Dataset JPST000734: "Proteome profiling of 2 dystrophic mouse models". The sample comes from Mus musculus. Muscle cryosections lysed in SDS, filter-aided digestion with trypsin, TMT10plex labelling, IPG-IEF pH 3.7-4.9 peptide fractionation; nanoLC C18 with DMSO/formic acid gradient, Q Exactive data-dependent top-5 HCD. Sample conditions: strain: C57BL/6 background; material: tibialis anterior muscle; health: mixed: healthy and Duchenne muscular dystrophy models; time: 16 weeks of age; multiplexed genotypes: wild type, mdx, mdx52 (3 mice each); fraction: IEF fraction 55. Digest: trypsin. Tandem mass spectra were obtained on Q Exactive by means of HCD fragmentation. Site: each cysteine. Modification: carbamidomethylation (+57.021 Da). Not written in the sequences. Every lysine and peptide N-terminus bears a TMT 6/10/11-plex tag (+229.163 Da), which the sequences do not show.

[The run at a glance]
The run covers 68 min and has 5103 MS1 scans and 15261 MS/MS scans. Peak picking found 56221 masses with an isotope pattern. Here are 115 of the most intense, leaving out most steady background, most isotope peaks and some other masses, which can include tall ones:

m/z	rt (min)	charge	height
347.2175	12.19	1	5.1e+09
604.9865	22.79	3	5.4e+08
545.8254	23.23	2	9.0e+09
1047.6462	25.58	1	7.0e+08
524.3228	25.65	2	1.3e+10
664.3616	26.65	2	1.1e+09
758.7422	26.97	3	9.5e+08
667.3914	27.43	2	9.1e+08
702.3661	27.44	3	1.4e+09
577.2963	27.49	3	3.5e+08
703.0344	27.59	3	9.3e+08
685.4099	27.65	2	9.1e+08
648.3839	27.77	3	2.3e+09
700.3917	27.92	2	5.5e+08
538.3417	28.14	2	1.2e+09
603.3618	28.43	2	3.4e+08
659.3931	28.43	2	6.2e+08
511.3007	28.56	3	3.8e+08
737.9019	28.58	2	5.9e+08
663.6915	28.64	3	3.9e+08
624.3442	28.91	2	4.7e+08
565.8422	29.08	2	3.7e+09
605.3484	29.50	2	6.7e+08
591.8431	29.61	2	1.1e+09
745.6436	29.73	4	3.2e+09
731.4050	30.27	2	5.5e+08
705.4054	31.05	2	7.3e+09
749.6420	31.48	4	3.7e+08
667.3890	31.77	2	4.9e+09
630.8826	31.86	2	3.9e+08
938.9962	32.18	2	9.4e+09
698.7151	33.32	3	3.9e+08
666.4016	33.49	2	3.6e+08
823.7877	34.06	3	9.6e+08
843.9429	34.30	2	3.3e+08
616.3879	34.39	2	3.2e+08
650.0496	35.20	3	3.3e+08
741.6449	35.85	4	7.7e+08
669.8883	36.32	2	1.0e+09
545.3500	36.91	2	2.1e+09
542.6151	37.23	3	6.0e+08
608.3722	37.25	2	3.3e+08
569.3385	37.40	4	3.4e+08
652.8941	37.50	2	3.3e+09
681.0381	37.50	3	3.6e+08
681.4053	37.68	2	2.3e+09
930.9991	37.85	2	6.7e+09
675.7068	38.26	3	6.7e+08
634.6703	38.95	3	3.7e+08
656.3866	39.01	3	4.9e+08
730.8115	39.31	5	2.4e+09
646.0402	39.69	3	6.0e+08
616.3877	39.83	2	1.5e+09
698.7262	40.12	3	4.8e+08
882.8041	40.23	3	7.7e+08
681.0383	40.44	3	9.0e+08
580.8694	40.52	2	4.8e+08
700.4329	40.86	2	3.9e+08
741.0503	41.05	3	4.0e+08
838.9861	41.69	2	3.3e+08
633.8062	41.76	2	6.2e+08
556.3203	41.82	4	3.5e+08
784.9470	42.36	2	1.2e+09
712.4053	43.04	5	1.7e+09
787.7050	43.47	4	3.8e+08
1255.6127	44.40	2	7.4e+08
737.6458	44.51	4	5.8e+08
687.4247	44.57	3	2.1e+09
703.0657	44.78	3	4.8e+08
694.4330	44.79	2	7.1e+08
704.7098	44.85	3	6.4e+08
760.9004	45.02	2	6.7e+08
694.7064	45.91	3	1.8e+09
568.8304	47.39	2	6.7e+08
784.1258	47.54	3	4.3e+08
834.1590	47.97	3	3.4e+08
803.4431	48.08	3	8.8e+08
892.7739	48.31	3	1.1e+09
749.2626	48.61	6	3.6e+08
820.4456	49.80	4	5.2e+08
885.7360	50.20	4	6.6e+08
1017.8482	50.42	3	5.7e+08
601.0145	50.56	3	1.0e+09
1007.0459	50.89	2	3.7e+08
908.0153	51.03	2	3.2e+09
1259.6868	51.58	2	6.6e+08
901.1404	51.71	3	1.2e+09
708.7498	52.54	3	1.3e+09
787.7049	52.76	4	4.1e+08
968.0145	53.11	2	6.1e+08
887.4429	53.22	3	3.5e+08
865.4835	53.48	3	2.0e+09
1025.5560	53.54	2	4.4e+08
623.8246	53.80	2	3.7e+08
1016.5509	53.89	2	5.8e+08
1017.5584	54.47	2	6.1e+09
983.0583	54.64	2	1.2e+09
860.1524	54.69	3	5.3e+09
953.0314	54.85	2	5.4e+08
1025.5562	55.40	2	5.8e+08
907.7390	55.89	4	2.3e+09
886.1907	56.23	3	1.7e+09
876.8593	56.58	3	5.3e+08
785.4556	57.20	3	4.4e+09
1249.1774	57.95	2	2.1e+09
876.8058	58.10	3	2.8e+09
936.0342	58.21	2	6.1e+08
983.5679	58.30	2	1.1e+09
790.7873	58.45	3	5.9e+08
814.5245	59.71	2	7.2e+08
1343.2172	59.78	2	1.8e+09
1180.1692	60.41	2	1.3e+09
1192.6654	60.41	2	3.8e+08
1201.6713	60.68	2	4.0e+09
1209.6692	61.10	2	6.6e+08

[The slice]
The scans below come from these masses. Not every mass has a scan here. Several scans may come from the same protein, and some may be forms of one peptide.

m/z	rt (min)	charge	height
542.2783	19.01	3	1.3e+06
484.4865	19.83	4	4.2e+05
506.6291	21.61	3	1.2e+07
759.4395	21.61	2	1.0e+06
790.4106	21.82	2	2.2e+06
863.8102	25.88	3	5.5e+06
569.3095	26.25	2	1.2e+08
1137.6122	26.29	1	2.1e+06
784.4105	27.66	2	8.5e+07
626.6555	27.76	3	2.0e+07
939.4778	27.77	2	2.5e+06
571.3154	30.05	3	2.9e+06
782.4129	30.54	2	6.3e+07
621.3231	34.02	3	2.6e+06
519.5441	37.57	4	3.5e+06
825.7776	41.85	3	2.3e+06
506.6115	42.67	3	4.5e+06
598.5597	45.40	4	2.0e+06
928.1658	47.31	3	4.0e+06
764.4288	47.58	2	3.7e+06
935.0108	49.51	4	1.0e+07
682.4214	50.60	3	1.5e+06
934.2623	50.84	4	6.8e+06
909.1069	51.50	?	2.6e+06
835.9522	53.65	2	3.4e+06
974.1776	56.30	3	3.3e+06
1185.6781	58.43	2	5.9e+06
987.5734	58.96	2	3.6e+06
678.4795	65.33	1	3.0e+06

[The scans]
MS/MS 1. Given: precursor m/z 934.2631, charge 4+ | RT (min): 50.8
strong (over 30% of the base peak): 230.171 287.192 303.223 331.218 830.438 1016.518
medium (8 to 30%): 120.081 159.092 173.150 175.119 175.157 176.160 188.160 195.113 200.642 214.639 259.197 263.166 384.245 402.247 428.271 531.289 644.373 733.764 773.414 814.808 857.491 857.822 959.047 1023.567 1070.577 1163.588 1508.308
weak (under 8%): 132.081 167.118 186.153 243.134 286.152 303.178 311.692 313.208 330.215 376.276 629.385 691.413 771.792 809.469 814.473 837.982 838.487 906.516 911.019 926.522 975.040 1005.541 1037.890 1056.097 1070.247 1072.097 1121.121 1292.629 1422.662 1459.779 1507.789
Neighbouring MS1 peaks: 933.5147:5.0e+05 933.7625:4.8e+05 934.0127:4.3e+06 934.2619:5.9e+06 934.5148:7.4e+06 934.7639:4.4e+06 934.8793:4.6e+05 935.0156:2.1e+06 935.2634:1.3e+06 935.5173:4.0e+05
Matched peaks:
- 331.218: b1
- 230.171: intact tag
- 830.438: y7
- 303.223: a1
- 1016.518: y8
- 644.373: y5
- 175.119: y1
- 159.092: imm W
- 402.247: y3
- 857.822: b19³⁺+i
- 120.081: imm F
- 1070.577: y25³⁺+i
- 195.113: int. PP
- 814.808: b18³⁺+i
- 1163.588: y9
- 531.289: y4
- 428.271: b2
- 773.414: y6
- 733.764: b16³⁺
- 857.491: b19³⁺
- 814.473: b18³⁺
- 1037.890: y24³⁺
- 629.385: b11³⁺
- 303.178: y2
- 1292.629: y10
- 167.118: int. PP-CO
- 1005.541: y23³⁺
- 286.152: y2-NH3
- 906.516: b20³⁺
- 243.134: int. LE
- 1070.247: y25³⁺
Candidates:
1. TPPPPPPKKEEAGGAGLEEFWGELEVQR at M+1, 99%

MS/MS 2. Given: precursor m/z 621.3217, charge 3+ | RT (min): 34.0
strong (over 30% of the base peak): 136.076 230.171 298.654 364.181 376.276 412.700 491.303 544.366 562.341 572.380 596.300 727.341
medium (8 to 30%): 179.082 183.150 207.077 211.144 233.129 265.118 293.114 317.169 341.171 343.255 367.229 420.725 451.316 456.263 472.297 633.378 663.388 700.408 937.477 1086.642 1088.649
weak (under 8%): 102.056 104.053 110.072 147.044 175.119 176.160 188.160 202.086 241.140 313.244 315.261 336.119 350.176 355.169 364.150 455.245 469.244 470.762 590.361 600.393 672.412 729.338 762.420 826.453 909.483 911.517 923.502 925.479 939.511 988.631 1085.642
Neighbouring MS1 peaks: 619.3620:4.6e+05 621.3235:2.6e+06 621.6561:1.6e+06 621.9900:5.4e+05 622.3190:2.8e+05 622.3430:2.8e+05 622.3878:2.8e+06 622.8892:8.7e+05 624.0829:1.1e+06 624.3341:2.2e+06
Matched peaks:
- 376.276: y1
- 230.171: intact tag
- 298.654: b3²⁺
- 136.076: imm Y
- 596.300: b3
- 412.700: b5²⁺
- 727.341: b4
- 562.341: y3
- 491.303: y2
- 183.150: int. PI-CO
- 633.378: y4
- 293.114: int. YE
- 265.118: int. YE-CO
- 937.477: b6
- 211.144: int. PI
- 367.229: b1
- 241.140: b2²⁺
- 909.483: a6
- 469.244: b6²⁺
- 355.169: b4-H2O²⁺
- 110.072: imm H
- 762.420: y5
- 102.056: imm E
- 925.479: y6
- 104.053: imm M
- 364.150: int. YEA
Candidates:
1. HNDMPIYEAADK, 99%

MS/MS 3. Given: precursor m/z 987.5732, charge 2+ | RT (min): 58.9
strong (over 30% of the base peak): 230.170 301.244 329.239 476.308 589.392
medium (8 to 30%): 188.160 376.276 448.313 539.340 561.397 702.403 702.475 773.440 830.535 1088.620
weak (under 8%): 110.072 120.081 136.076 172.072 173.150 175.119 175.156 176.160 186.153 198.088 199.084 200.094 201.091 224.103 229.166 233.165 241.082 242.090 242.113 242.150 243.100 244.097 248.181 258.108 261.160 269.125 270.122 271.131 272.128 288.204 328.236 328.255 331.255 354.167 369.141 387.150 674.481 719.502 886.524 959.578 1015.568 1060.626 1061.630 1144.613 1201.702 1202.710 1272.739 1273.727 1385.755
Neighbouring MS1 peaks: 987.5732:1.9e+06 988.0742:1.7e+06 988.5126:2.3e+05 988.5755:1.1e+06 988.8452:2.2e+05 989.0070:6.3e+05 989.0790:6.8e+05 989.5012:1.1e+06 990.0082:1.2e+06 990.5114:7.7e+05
Matched peaks:
- 230.170: intact tag
- 476.308: b2
- 329.239: b1
- 589.392: b3
- 301.244: a1
- 376.276: y1
- 539.340: y2
- 702.475: b4
- 702.403: y3
- 773.440: y4
- 561.397: a3
- 1088.620: b7
- 830.535: b5
- 448.313: a2
- 959.578: b6
- 886.524: y5
- 120.081: imm F
- 136.076: imm Y
- 1015.568: y6
- 1202.710: b8+i
- 1201.702: b8
- 1144.613: y7
- 1385.755: y9
- 242.150: int. LQ
- 387.150: int. QEE
- 233.165: int. FL-CO
- 674.481: a4
- 261.160: int. FL
- 1272.739: b9
- 1061.630: a7+i
- 258.108: int. QE
- 1060.626: a7
- 369.141: int. QEE-H2O
Candidates:
1. VFLLQEELAYYK, 99%

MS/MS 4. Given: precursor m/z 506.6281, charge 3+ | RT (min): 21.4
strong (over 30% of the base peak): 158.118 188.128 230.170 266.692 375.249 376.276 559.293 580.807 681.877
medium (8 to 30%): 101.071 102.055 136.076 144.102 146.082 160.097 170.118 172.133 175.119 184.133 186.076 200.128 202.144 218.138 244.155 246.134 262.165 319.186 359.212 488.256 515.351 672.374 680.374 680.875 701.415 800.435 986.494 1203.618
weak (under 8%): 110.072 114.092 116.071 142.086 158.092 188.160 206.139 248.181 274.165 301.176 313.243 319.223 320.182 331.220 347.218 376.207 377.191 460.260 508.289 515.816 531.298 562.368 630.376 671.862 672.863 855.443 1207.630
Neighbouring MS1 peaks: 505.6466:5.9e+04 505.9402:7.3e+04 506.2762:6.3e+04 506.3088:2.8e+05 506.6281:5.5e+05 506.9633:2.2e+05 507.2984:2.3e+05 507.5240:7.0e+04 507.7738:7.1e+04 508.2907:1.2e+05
Matched peaks:
- 230.170: intact tag
- 559.293: b3
- 376.276: y1
- 266.692: y2²⁺
- 672.374: b4
- 488.256: b2
- 701.415: y4-NH3
- 986.494: b7
- 800.435: b5
- 359.212: b1
- 102.055: imm E
- 515.351: y2-NH3
- 101.071: imm Q
- 331.220: a1
- 630.376: y3-NH3
- 515.816: y7²⁺
- 531.298: a3
- 460.260: a2
Candidates:
1. EEALQADRK, 99%

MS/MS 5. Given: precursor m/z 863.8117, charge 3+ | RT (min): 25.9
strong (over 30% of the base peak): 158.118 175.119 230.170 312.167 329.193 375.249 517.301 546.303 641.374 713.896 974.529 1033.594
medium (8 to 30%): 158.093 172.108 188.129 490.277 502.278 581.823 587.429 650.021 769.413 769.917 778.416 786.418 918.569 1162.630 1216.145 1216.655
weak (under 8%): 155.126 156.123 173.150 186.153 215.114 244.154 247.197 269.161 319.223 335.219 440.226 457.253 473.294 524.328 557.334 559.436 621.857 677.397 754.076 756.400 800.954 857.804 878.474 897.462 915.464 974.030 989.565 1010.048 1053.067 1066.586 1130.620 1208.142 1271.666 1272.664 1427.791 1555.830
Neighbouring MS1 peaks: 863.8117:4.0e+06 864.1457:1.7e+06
Matched peaks:
- 641.374: y6
- 230.170: intact tag
- 1033.594: b5
- 713.896: y11²⁺
- 329.193: y3
- 517.301: b5²⁺
- 312.167: y3-NH3
- 175.119: y1
- 974.529: b11²⁺
- 587.429: b1
- 778.416: y12²⁺
- 769.917: y12-H2O²⁺+i
- 769.413: y12-H2O²⁺
- 1162.630: b6
- 786.418: int. PSEKD
- 158.093: y1-NH3
- 918.569: b4
- 581.823: b6²⁺
- 557.334: y8²⁺
- 857.804: prec-NH3³⁺
- 1130.620: b14²⁺
- 756.400: y7
- 1010.048: b12²⁺
- 457.253: y4
- 1066.586: b13²⁺
- 473.294: int. KD
- 1555.830: y12
- 621.857: y9²⁺
- 215.114: y2-NH3
- 440.226: y4-NH3
- 559.436: a1
Candidates:
1. KTTEDEPSEKDALQPGR at M+1, 99%

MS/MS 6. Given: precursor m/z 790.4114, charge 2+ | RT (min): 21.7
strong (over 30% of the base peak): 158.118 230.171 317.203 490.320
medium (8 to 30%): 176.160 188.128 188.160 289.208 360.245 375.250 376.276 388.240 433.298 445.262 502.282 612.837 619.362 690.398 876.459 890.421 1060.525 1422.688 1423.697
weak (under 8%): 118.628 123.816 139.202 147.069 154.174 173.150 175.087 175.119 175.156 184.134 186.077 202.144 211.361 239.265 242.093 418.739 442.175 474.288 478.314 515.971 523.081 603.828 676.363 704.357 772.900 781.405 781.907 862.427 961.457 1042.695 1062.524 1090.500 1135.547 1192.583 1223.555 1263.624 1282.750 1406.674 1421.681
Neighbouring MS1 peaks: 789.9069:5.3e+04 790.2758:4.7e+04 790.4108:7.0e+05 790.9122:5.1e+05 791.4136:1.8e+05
Matched peaks:
- 230.171: intact tag
- 490.320: y3
- 317.203: b1
- 502.282: b4
- 690.398: y5
- 445.262: b3
- 376.276: y1
- 619.362: y4
- 1060.525: y8-H2O
- 388.240: b2
- 289.208: a1
- 890.421: b7
- 433.298: y2
- 360.245: a2
- 876.459: y7
- 781.907: prec-H2O²⁺+i
- 704.357: b5
- 474.288: a4
- 781.405: prec-H2O²⁺
- 676.363: a5
- 1090.500: b9
- 1192.583: y10
- 1263.624: y11
- 862.427: a7
- 961.457: b8
Candidates:
1. SAGGW[Oxidation]GEAEGGK, 75%
2. another sequence or form, 25%

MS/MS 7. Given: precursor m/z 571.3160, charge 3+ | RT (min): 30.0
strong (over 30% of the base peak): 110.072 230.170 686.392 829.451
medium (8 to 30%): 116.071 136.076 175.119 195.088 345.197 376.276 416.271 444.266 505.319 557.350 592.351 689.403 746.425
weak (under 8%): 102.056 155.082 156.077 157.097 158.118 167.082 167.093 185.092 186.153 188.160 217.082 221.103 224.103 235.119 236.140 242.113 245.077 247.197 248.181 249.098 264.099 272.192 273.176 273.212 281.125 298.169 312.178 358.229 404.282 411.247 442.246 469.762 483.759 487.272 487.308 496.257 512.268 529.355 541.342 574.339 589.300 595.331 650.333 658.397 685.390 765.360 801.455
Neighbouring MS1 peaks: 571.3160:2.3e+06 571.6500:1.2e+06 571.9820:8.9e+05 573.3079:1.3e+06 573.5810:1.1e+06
Matched peaks:
- 110.072: imm H
- 686.392: b4
- 230.170: intact tag
- 829.451: b5
- 444.266: b2
- 746.425: y5
- 376.276: y1
- 689.403: y4
- 557.350: b3
- 345.197: b1
- 592.351: y3
- 505.319: y2
- 195.088: int. HG
- 416.271: a2
- 658.397: a4
- 102.056: imm E
- 155.082: int. GP
- 801.455: a5
- 442.246: y6²⁺
- 529.355: a3
- 217.082: int. SE
- 483.759: b6²⁺
- 281.125: int. E[Methyl]H
- 167.093: int. HG-CO
- 185.092: int. PS
- 487.308: y2-H2O
- 224.103: int. GPS-H2O
- 242.113: int. GPS
- 167.082: int. PS-H2O
- 574.339: y3-H2O
- 512.268: b7²⁺
- 157.097: int. PS-CO
Candidates:
1. DVIEE[Methyl]HGPSEK, 90%

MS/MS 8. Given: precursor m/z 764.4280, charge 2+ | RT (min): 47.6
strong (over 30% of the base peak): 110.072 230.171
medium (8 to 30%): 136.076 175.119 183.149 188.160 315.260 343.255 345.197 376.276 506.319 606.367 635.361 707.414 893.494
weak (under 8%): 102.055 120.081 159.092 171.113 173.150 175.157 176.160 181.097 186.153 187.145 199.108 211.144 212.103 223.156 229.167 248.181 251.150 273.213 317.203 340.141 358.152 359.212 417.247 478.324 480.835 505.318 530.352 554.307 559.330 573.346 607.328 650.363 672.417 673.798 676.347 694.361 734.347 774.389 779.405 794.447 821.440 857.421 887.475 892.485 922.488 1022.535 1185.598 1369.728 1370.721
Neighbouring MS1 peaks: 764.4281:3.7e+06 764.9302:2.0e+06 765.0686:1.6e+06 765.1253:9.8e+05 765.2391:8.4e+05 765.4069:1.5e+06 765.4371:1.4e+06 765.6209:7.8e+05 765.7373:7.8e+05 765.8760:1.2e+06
Matched peaks:
- 230.171: intact tag
- 376.276: y1
- 343.255: b1
- 136.076: imm Y
- 635.361: b3
- 315.260: a1
- 506.319: b2
- 606.367: y3
- 893.494: y5
- 707.414: y4
- 505.318: y2
- 821.440: b4
- 478.324: a2
- 1185.598: y7
- 922.488: b5
- 1022.535: y6
- 159.092: imm W
- 102.055: imm E
Candidates:
1. LYEWTTEK, 99%

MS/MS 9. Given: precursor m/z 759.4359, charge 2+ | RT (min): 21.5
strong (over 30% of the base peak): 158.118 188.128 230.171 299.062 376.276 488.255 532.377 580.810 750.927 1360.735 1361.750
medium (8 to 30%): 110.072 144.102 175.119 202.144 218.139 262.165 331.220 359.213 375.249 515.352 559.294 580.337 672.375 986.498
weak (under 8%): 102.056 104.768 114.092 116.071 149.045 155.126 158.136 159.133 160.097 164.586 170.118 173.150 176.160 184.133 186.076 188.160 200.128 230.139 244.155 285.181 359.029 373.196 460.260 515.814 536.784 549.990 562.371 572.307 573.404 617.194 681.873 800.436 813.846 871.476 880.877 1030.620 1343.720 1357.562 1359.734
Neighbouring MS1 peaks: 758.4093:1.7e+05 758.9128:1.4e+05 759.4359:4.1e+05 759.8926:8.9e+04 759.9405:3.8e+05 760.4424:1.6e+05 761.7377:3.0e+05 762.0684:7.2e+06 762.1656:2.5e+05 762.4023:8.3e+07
Same neutral mass as scan 4, at another charge and at about the same time. Shared peaks include that scan's b1, b2, b3, b4, b5, b7, y1 and y7²⁺.
Matched peaks:
- 230.171: intact tag
- 376.276: y1
- 750.927: prec-NH3²⁺
- 488.255: b2
- 532.377: y2
- 986.498: b7
- 359.213: b1
- 559.294: b3
- 672.375: b4
- 515.352: y2-NH3
- 580.337: y8²⁺
- 331.220: a1
- 800.436: b5
- 460.260: a2
- 871.476: b6
- 515.814: y7²⁺
- 1030.620: y7
- 102.056: imm E
Candidates:
1. EEALQADRK, 99%

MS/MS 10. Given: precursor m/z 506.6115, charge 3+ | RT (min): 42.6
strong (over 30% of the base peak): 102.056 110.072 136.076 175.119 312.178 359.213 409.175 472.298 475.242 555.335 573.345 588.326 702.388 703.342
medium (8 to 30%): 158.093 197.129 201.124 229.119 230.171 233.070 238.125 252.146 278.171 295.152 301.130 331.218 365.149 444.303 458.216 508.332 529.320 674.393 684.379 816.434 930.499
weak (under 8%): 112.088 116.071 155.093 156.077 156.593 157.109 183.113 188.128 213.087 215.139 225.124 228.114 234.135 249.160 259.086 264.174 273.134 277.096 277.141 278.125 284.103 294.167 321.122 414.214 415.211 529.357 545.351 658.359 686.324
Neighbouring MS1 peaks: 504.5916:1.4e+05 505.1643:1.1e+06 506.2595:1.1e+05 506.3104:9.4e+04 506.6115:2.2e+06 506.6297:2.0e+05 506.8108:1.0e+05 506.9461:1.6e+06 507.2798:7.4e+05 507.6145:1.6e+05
Matched peaks:
- 175.119: y1
- 359.213: b1
- 475.242: y3
- 702.388: b4
- 472.298: b2
- 555.335: b3-H2O
- 573.345: b3
- 588.326: y4
- 110.072: imm H
- 312.178: y2
- 102.056: imm E
- 136.076: imm Y
- 230.171: intact tag
- 930.499: b6
- 301.130: int. YH
- 201.124: int. LD-CO
- 674.393: a4
- 331.218: a1
- 295.152: y2-NH3
- 444.303: a2
- 158.093: y1-NH3
- 684.379: b4-H2O
- 238.125: y3²⁺
- 197.129: int. LT-H2O
- 229.119: int. LD
- 816.434: y6
- 458.216: y3-NH3
- 545.351: a3
- 156.593: y2²⁺
- 294.167: y2-H2O
- 157.109: y1-H2O
- 215.139: int. LT
- 686.324: y5-NH3
- 273.134: int. YH-CO
- 112.088: imm R-NH3
- 414.214: int. IYH
Candidates:
1. ELTELDIYHR, 99%

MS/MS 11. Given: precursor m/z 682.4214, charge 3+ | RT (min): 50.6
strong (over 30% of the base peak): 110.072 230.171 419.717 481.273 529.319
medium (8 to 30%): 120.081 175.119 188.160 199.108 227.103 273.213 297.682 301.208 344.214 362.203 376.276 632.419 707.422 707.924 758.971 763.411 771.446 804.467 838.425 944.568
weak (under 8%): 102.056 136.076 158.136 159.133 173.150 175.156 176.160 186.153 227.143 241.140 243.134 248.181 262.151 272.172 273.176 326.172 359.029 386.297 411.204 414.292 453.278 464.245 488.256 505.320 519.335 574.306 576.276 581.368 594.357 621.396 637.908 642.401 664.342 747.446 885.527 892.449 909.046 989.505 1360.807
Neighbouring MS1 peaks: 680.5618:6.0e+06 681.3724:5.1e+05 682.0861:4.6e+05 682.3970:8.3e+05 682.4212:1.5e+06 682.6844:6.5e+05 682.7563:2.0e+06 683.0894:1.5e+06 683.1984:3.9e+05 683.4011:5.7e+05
Matched peaks:
- 230.171: intact tag
- 529.319: b3
- 376.276: y1
- 632.419: y3
- 301.208: b1
- 707.924: b9²⁺+i
- 707.422: b9²⁺
- 771.446: b5
- 273.213: a1
- 804.467: y5
- 758.971: y9²⁺
- 519.335: y2
- 414.292: b2
- 642.401: b4
- 747.446: y4
- 637.908: y7²⁺
- 102.056: imm E
- 621.396: b7²⁺
- 581.368: y6²⁺
- 386.297: a2
Candidates:
1. ALDLELKGDIE[Methyl]K, 90%

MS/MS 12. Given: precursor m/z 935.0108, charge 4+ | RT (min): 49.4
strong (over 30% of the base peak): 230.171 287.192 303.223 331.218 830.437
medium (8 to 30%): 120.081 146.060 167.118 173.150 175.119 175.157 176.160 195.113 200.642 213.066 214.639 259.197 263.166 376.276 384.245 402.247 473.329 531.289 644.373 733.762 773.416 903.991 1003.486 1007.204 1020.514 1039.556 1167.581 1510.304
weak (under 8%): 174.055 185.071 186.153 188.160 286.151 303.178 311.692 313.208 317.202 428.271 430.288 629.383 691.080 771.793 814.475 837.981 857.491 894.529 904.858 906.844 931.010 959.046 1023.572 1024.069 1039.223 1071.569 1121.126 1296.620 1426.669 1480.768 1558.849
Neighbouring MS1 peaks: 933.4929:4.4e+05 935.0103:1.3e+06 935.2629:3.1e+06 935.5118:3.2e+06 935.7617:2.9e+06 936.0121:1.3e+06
Matched peaks:
- 230.171: intact tag
- 331.218: b1
- 303.223: a1
- 830.437: y7
- 644.373: y5
- 1020.514: y8
- 175.119: y1
- 402.247: y3
- 120.081: imm F
- 195.113: int. PP
- 1039.556: y24³⁺+i
- 1003.486: y8-NH3
- 773.416: y6
- 531.289: y4
- 1167.581: y9
- 167.118: int. PP-CO
- 733.762: b16³⁺
- 428.271: b2
- 1071.569: y25³⁺
- 857.491: b19³⁺
- 286.151: y2-NH3
- 1296.620: y10
- 303.178: y2
- 629.383: b11³⁺
- 1039.223: y24³⁺
- 814.475: b18³⁺
- 691.080: b14³⁺
Candidates:
1. TPPPPPPKKEEAGGAGLEEFW[Trp->Kynurenin]GELEVQR, 90%

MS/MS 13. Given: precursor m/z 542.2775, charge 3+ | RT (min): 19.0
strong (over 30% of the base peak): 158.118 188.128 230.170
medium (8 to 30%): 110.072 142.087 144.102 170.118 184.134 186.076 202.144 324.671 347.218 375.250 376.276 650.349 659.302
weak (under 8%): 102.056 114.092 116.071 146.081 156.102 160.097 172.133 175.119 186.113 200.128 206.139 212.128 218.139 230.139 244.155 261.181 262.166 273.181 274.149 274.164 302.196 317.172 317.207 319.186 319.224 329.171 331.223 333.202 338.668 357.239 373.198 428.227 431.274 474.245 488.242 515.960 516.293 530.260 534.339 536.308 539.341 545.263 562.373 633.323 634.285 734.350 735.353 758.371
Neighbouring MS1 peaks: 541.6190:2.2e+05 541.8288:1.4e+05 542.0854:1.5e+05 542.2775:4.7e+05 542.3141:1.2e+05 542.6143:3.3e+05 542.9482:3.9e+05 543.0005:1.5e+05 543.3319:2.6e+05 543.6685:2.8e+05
Matched peaks: no ion series assigned
Candidates: unknown

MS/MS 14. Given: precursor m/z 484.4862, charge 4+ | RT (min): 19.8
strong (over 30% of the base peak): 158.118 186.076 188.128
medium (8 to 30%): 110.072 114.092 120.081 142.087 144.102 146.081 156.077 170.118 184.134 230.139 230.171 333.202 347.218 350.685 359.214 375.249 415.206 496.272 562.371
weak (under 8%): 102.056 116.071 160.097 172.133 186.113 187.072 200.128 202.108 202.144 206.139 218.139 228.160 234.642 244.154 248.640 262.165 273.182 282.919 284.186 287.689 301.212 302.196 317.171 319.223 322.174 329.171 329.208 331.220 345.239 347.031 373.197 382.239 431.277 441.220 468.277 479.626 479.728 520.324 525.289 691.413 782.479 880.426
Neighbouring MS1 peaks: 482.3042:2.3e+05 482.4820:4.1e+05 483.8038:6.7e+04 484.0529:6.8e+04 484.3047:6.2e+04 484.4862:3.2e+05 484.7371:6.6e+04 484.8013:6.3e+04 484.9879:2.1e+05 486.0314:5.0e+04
Matched peaks:
- 120.081: imm F
- 496.272: b2
- 110.072: imm H
- 359.214: b1
- 230.171: intact tag
- 415.206: b5²⁺
- 156.077: y1
- 350.685: b4²⁺
- 102.056: imm E
- 331.220: a1
- 479.728: b6²⁺
- 880.426: y7
- 468.277: a2
- 322.174: b3²⁺
- 248.640: b2²⁺
- 525.289: y4
Candidates:
1. EHFGEEPPEENRVH, 90%

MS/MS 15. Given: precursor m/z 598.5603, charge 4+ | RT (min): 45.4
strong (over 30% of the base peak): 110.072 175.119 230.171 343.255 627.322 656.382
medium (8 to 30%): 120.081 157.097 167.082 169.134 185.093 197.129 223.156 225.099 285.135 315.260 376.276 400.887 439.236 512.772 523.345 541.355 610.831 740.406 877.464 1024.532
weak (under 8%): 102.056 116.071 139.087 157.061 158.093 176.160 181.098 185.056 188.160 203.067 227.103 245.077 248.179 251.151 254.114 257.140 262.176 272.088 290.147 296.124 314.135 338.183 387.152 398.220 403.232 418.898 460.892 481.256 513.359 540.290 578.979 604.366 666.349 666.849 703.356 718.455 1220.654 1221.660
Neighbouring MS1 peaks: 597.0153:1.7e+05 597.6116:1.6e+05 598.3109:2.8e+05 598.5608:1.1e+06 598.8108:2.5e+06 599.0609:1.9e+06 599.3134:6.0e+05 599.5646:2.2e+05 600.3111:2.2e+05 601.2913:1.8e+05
Matched peaks:
- 343.255: b1
- 656.382: b4
- 230.171: intact tag
- 110.072: imm H
- 175.119: y1
- 627.322: y5
- 315.260: a1
- 740.406: y6
- 169.134: int. PV-CO
- 523.345: b3-H2O
- 877.464: y7
- 285.135: int. FH
- 157.097: int. PS-CO
- 197.129: int. PV
- 185.093: int. PS
- 1024.532: y8
- 120.081: imm F
- 541.355: b3
- 167.082: int. PS-H2O
- 610.831: y10²⁺
- 512.772: y8²⁺
- 223.156: int. HI-CO
- 439.236: y7²⁺
- 225.099: int. SH
- 338.183: int. HIS
- 102.056: imm E
- 245.077: int. DE
- 666.849: y11-H2O²⁺+i
- 203.067: int. SD
- 251.151: int. HI
- 540.290: y4
- 296.124: int. PTD-H2O
- 1221.660: y10+i
- 666.349: y11-H2O²⁺
- 257.140: int. FH-CO
- 227.103: int. EP
- 290.147: y2
- 403.232: y3
- 387.152: int. DPSS
- 314.135: int. PTD
- 481.256: int. PVFH
- 1220.654: y10
- 513.359: a3
- 398.220: int. FHI
- 158.093: y1-NH3
- 185.056: int. SD-H2O
Candidates:
1. LPTDPSSDEPVFHISHIDR, 99%

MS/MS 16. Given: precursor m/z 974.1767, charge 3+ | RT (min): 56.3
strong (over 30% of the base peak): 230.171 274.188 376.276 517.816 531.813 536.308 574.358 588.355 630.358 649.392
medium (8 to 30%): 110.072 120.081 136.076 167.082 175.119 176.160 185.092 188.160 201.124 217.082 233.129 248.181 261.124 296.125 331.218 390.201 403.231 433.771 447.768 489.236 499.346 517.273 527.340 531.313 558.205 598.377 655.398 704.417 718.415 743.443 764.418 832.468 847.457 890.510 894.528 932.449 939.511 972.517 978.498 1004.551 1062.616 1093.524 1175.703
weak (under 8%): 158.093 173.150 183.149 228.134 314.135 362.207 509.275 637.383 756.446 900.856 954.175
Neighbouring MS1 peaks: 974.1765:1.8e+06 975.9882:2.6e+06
Matched peaks:
- 230.171: intact tag
- 531.813: b5²⁺
- 588.355: b6²⁺
- 376.276: y1
- 536.308: y2
- 649.392: y3
- 120.081: imm F
- 832.468: b10²⁺
- 447.768: b3²⁺
- 136.076: imm Y
- 718.415: b8²⁺
- 894.528: b3
- 489.236: int. PYLD
- 390.201: b1
- 1175.703: b6
- 978.498: y6-CH4SO
- 939.511: b12²⁺
- 764.418: y4
- 1062.616: b5
- 1093.524: y7-CH4SO
- 362.207: a1
- 509.275: a2
Candidates:
1. CFKPALPYLDVDM[Oxidation]MDICK at M+1, 55%
2. CFKPALPYLDVDMM[Oxidation]DICK at M+1, 45%

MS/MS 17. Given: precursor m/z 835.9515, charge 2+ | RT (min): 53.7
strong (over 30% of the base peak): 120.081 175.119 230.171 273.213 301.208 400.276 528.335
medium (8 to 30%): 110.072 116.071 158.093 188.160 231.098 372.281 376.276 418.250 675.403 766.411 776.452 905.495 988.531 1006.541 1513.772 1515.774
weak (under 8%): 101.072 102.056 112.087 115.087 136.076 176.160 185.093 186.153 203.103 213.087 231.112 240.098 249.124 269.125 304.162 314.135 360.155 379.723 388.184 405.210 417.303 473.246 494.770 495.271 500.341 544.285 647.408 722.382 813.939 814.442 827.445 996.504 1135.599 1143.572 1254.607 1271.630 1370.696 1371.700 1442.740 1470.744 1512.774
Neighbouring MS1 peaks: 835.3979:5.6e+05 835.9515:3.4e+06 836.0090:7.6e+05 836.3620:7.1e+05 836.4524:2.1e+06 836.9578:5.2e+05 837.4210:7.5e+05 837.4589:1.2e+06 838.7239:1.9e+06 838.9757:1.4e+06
Matched peaks:
- 230.171: intact tag
- 301.208: b1
- 175.119: y1
- 528.335: b3
- 400.276: b2
- 273.213: a1
- 120.081: imm F
- 675.403: b4
- 372.281: a2
- 905.495: b6
- 766.411: y6
- 1006.541: b7
- 988.531: b7-H2O
- 776.452: b5
- 231.098: int. TE
- 158.093: y1-NH3
- 1143.572: y9
- 996.504: y8
- 1371.700: y11+i
- 1370.696: y11
- 203.103: int. TE-CO
- 213.087: int. TE-H2O
- 1271.630: y10
- 102.056: imm E
- 500.341: a3
- 647.408: a4
- 1254.607: y10-NH3
- 388.184: y3-NH3
- 112.087: imm R-NH3
- 1135.599: b8-H2O
- 101.072: imm Q
- 304.162: y2
- 249.124: int. FT
- 405.210: y3
- 231.112: int. FT-H2O
- 827.445: prec-NH3²⁺
Candidates:
1. AVQFTETFLTER, 99%

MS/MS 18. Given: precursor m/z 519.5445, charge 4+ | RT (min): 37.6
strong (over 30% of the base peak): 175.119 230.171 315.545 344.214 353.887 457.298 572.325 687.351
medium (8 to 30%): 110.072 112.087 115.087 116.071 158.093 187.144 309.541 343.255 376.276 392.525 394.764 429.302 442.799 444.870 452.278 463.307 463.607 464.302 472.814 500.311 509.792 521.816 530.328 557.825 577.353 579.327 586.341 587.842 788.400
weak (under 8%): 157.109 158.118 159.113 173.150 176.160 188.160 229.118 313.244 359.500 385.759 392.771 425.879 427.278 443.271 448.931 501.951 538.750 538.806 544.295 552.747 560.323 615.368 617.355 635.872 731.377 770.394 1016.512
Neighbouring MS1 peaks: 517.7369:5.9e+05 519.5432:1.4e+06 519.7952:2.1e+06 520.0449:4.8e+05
Matched peaks:
- 175.119: y1
- 230.171: intact tag
- 687.351: b4
- 344.214: b1
- 572.325: b3
- 315.545: y5³⁺
- 353.887: y6³⁺
- 457.298: b2
- 579.327: y7-NH3²⁺
- 788.400: b5
- 112.087: imm R-NH3
- 530.328: y6²⁺
- 521.816: y6-NH3²⁺
- 463.607: y9³⁺
- 464.302: y5-NH3²⁺
- 472.814: y5²⁺
- 429.302: a2
- 158.093: y1-NH3
- 587.842: y7²⁺
- 392.771: y4-NH3²⁺
- 770.394: b5-H2O
- 427.278: y3-NH3
- 1016.512: b7
- 501.951: y10³⁺
- 731.377: int. DDE[Methyl]K
- 635.872: y8-NH3²⁺
- 157.109: y1-H2O
- 229.118: int. LD
Candidates:
1. NLDDTIDDE[Methyl]KLRR, 85%
2. another sequence or form, 15%

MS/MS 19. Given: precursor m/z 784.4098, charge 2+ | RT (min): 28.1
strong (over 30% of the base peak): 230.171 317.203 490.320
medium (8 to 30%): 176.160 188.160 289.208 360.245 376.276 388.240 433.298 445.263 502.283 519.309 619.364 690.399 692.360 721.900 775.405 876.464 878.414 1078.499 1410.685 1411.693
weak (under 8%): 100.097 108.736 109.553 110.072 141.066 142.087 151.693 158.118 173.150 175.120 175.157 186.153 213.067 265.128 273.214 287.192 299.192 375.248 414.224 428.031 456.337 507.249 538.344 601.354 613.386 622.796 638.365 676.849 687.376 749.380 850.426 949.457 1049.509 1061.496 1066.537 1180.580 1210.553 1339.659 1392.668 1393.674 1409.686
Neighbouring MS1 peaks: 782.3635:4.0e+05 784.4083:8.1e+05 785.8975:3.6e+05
Matched peaks:
- 230.171: intact tag
- 490.320: y3
- 317.203: b1
- 376.276: y1
- 690.399: y5
- 445.263: b3
- 388.240: b2
- 878.414: b7
- 876.464: y7
- 692.360: b5
- 619.364: y4
- 433.298: y2
- 289.208: a1
- 360.245: a2
- 502.283: b4
- 1078.499: b9
- 775.405: prec-H2O²⁺
- 1049.509: y8-NH3
- 949.457: b8
- 850.426: a7
- 1066.537: y8
- 1180.580: y10
- 601.354: y4-H2O
- 749.380: b6
Candidates:
1. SAGGW[Trp->Kynurenin]GEAEGGK, 90%

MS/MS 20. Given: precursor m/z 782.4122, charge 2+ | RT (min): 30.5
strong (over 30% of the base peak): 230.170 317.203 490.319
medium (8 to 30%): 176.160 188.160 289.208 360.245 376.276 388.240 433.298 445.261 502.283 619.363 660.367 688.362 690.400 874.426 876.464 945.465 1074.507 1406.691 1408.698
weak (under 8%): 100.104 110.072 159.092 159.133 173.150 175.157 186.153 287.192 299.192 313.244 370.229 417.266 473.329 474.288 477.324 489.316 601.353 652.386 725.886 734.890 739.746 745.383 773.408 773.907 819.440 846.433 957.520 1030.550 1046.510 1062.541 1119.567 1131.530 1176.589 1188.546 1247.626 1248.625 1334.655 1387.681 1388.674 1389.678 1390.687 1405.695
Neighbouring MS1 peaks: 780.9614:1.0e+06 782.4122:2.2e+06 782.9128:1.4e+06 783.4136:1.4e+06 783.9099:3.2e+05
Compared with scan 19, this peptide measures about 4.00 Da lighter. Recurring here: that scan's b3, b4, y1, y2, y3, y4, y5 and y7. Shifted by that mass: that scan's b5 to 688.362, b6 to 745.383, b7 to 874.426, b8 to 945.465, b9 to 1074.507.
Matched peaks:
- 230.170: intact tag
- 490.319: y3
- 317.203: b1
- 874.426: b7
- 502.283: b4
- 388.240: b2
- 690.400: y5
- 876.464: y7
- 376.276: y1
- 445.261: b3
- 660.367: a5
- 289.208: a1
- 619.363: y4
- 360.245: a2
- 688.362: b5
- 433.298: y2
- 1074.507: b9
- 945.465: b8
- 773.907: prec-NH3²⁺
- 745.383: b6
- 1176.589: y10
- 846.433: a7
- 1062.541: y8
- 1119.567: y9
- 773.408: prec-H2O²⁺
- 474.288: a4
- 819.440: y6
- 1248.625: y11+i
- 1247.626: y11
- 601.353: y4-H2O
- 159.092: imm W
- 1046.510: a9
- 1188.546: b11
- 417.266: a3
- 370.229: b2-H2O
- 1131.530: b10
Candidates:
1. SAGGWGEAEGGK, 99%

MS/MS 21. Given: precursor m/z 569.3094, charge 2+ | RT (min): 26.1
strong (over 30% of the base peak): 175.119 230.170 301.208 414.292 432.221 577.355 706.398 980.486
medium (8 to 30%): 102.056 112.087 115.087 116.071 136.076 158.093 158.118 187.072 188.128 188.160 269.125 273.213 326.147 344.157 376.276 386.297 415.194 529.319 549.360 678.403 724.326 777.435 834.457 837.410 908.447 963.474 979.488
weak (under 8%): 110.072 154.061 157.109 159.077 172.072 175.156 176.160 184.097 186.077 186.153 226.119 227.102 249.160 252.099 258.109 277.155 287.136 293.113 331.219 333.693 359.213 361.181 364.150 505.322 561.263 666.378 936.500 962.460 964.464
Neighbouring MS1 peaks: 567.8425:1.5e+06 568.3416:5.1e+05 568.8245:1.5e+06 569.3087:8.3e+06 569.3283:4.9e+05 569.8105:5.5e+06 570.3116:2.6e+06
Matched peaks:
- 230.170: intact tag
- 175.119: y1
- 301.208: b1
- 432.221: y4
- 414.292: b2
- 706.398: b4
- 577.355: b3
- 158.093: y1-NH3
- 273.213: a1
- 834.457: b6
- 136.076: imm Y
- 102.056: imm E
- 112.087: imm R-NH3
- 187.072: int. GE
- 386.297: a2
- 837.410: y7
- 777.435: b5
- 724.326: y6
- 415.194: y4-NH3
- 678.403: a4
- 344.157: y3-NH3
- 549.360: a3
- 293.113: int. YE
- 277.155: int. LY
- 249.160: int. LY-CO
- 287.136: y2-NH3
- 561.263: y5
- 159.077: int. GE-CO
- 258.109: int. EAG
- 364.150: int. YEA
- 157.109: y1-H2O
- 361.181: y3
Candidates:
1. ALYEAGER, 99%

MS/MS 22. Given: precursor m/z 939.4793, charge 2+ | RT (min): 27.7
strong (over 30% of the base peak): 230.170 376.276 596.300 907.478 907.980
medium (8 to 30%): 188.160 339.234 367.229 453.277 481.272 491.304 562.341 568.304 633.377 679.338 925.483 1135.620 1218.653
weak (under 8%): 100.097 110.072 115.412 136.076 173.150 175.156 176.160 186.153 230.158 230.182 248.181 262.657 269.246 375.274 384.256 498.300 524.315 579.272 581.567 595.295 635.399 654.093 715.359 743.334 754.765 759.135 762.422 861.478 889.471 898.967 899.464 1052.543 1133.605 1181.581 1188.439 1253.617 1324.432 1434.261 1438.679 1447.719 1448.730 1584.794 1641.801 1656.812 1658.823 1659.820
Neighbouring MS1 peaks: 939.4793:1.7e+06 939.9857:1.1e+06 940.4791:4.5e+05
Against scan 2, the neutral mass is about 16.00 Da heavier. Recurring here: that scan's b1, b3, y1, y2, y3, y4, y5 and y6. Shifted by that mass: that scan's b4 to 743.334.
Matched peaks:
- 230.170: intact tag
- 596.300: b3
- 376.276: y1
- 907.478: y6-H2O
- 367.229: b1
- 339.234: a1
- 633.377: y4
- 679.338: b4-CH4SO
- 562.341: y3
- 1218.653: y9-CH4SO
- 925.483: y6
- 1135.620: y8
- 491.304: y2
- 453.277: a2
- 481.272: b2
- 889.471: b6-CH4SO
- 1448.730: y11-CH4SO+i
- 136.076: imm Y
- 1438.679: b11-CH4SO
- 1052.543: b7-CH4SO
- 1447.719: y11-CH4SO
- 1181.581: b8-CH4SO
- 762.422: y5
- 110.072: imm H
- 743.334: b4
- 579.272: b3-NH3
Candidates:
1. HNDM[Oxidation]PIYEAADK, 99%

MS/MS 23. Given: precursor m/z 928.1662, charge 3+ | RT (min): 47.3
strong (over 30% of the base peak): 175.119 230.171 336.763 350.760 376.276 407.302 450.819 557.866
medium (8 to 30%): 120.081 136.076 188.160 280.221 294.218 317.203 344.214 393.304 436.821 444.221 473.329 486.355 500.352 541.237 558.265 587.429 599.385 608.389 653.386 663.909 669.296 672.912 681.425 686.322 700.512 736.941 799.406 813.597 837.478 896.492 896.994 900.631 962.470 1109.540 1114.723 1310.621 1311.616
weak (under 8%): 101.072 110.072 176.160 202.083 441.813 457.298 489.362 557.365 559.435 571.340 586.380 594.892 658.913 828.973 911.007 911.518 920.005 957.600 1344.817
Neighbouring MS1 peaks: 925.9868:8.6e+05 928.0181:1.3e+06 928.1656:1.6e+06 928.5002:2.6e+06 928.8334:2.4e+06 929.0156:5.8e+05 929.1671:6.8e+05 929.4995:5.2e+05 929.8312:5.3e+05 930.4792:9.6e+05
Matched peaks:
- 557.866: b6²⁺
- 230.171: intact tag
- 450.819: b4²⁺
- 175.119: y1
- 407.302: b3²⁺
- 350.760: b2²⁺
- 672.912: b8²⁺
- 799.406: y7
- 587.429: b1
- 294.218: b1²⁺
- 962.470: y8
- 608.389: b7²⁺
- 444.221: y4
- 736.941: b9²⁺
- 686.322: y6
- 558.265: y5
- 700.512: b2
- 1114.723: b6
- 813.597: b3
- 599.385: b7-H2O²⁺
- 500.352: b5²⁺
- 1109.540: y9
- 837.478: b11²⁺
- 1311.616: y11+i
- 120.081: imm F
- 541.237: y5-NH3
- 136.076: imm Y
- 1310.621: y11
- 663.909: b8-H2O²⁺
- 669.296: y6-NH3
- 900.631: b4
- 441.813: b4-H2O²⁺
- 828.973: b11-NH3²⁺
- 101.072: imm Q
- 559.435: a1
- 202.083: int. SN
- 1344.817: b8
- 911.007: b12²⁺
Candidates:
1. KLISVDTEQSNFYLQNGPDR, 99%

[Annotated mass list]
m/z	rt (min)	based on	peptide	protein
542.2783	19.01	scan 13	unlabelled	-
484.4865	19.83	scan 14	EHFGEEPPEENRVH	Ryr1
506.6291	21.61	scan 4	EEALQADRK	Ubr4
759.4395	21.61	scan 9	EEALQADRK	Ubr4
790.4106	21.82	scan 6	SAGGW[Oxidation]GEAEGGK (uncertain)	Ryr1, if the peptide is right
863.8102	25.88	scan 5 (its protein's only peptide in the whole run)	KTTEDEPSEKDALQPGR at M+1	Fbp2 (rests on one peptide)
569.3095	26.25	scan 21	ALYEAGER	Anxa1
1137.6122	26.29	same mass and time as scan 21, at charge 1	ALYEAGER	Anxa1
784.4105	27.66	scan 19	SAGGW[Trp->Kynurenin]GEAEGGK	Ryr1
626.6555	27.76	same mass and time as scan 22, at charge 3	HNDM[Oxidation]PIYEAADK	Ubr4
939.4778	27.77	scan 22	HNDM[Oxidation]PIYEAADK	Ubr4
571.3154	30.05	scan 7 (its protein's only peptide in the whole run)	DVIEE[Methyl]HGPSEK	Fxr1 (rests on one peptide)
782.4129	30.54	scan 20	SAGGWGEAEGGK	Ryr1
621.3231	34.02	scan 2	HNDMPIYEAADK	Ubr4
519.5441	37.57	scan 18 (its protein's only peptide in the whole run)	NLDDTIDDE[Methyl]KLRR	Pabpc4 (rests on one peptide)
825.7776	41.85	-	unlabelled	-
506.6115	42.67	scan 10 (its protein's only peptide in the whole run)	ELTELDIYHR	Atg9a (rests on one peptide)
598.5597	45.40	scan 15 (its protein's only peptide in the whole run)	LPTDPSSDEPVFHISHIDR	MKIAA1256 protein (Q80TG5) (rests on one peptide)
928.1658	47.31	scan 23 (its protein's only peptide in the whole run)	KLISVDTEQSNFYLQNGPDR	Cp (rests on one peptide)
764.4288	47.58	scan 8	LYEWTTEK	Ddb1
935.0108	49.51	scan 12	TPPPPPPKKEEAGGAGLEEFW[Trp->Kynurenin]GELEVQR	Ryr1
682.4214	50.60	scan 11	ALDLELKGDIE[Methyl]K	Anxa1
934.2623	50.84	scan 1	TPPPPPPKKEEAGGAGLEEFWGELEVQR at M+1	Ryr1
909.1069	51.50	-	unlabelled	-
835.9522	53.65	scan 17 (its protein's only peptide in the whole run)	AVQFTETFLTER	Trpc4ap (rests on one peptide)
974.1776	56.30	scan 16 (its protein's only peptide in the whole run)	CFKPALPYLDVDM[Oxidation]MDICK at M+1 (site uncertain)	Cops3 (rests on one peptide)
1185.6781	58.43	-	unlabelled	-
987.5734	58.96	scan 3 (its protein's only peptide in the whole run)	VFLLQEELAYYK	Rilpl1 (rests on one peptide)
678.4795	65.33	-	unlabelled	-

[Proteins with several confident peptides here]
- Scans 1, 12, 14, 19 and 20: 3 peptides of Ryanodine receptor 1 (Ryr1, E9PZQ0). These scans cover residues 1339-1350, 2405-2418 and 4519-4546 of its 5035 residues. Scan 6 may belong here too.
- Scans 2, 4, 9 and 22: 2 peptides of E3 ubiquitin-protein ligase UBR4 (Ubr4, A2AN08). These scans cover residues 2390-2398 and 5126-5137 of its 5180 residues.
- Scans 11 and 21: 2 peptides of Annexin A1 (Anxa1, P10107). These scans cover residues 205-212 and 251-262 of its 346 residues.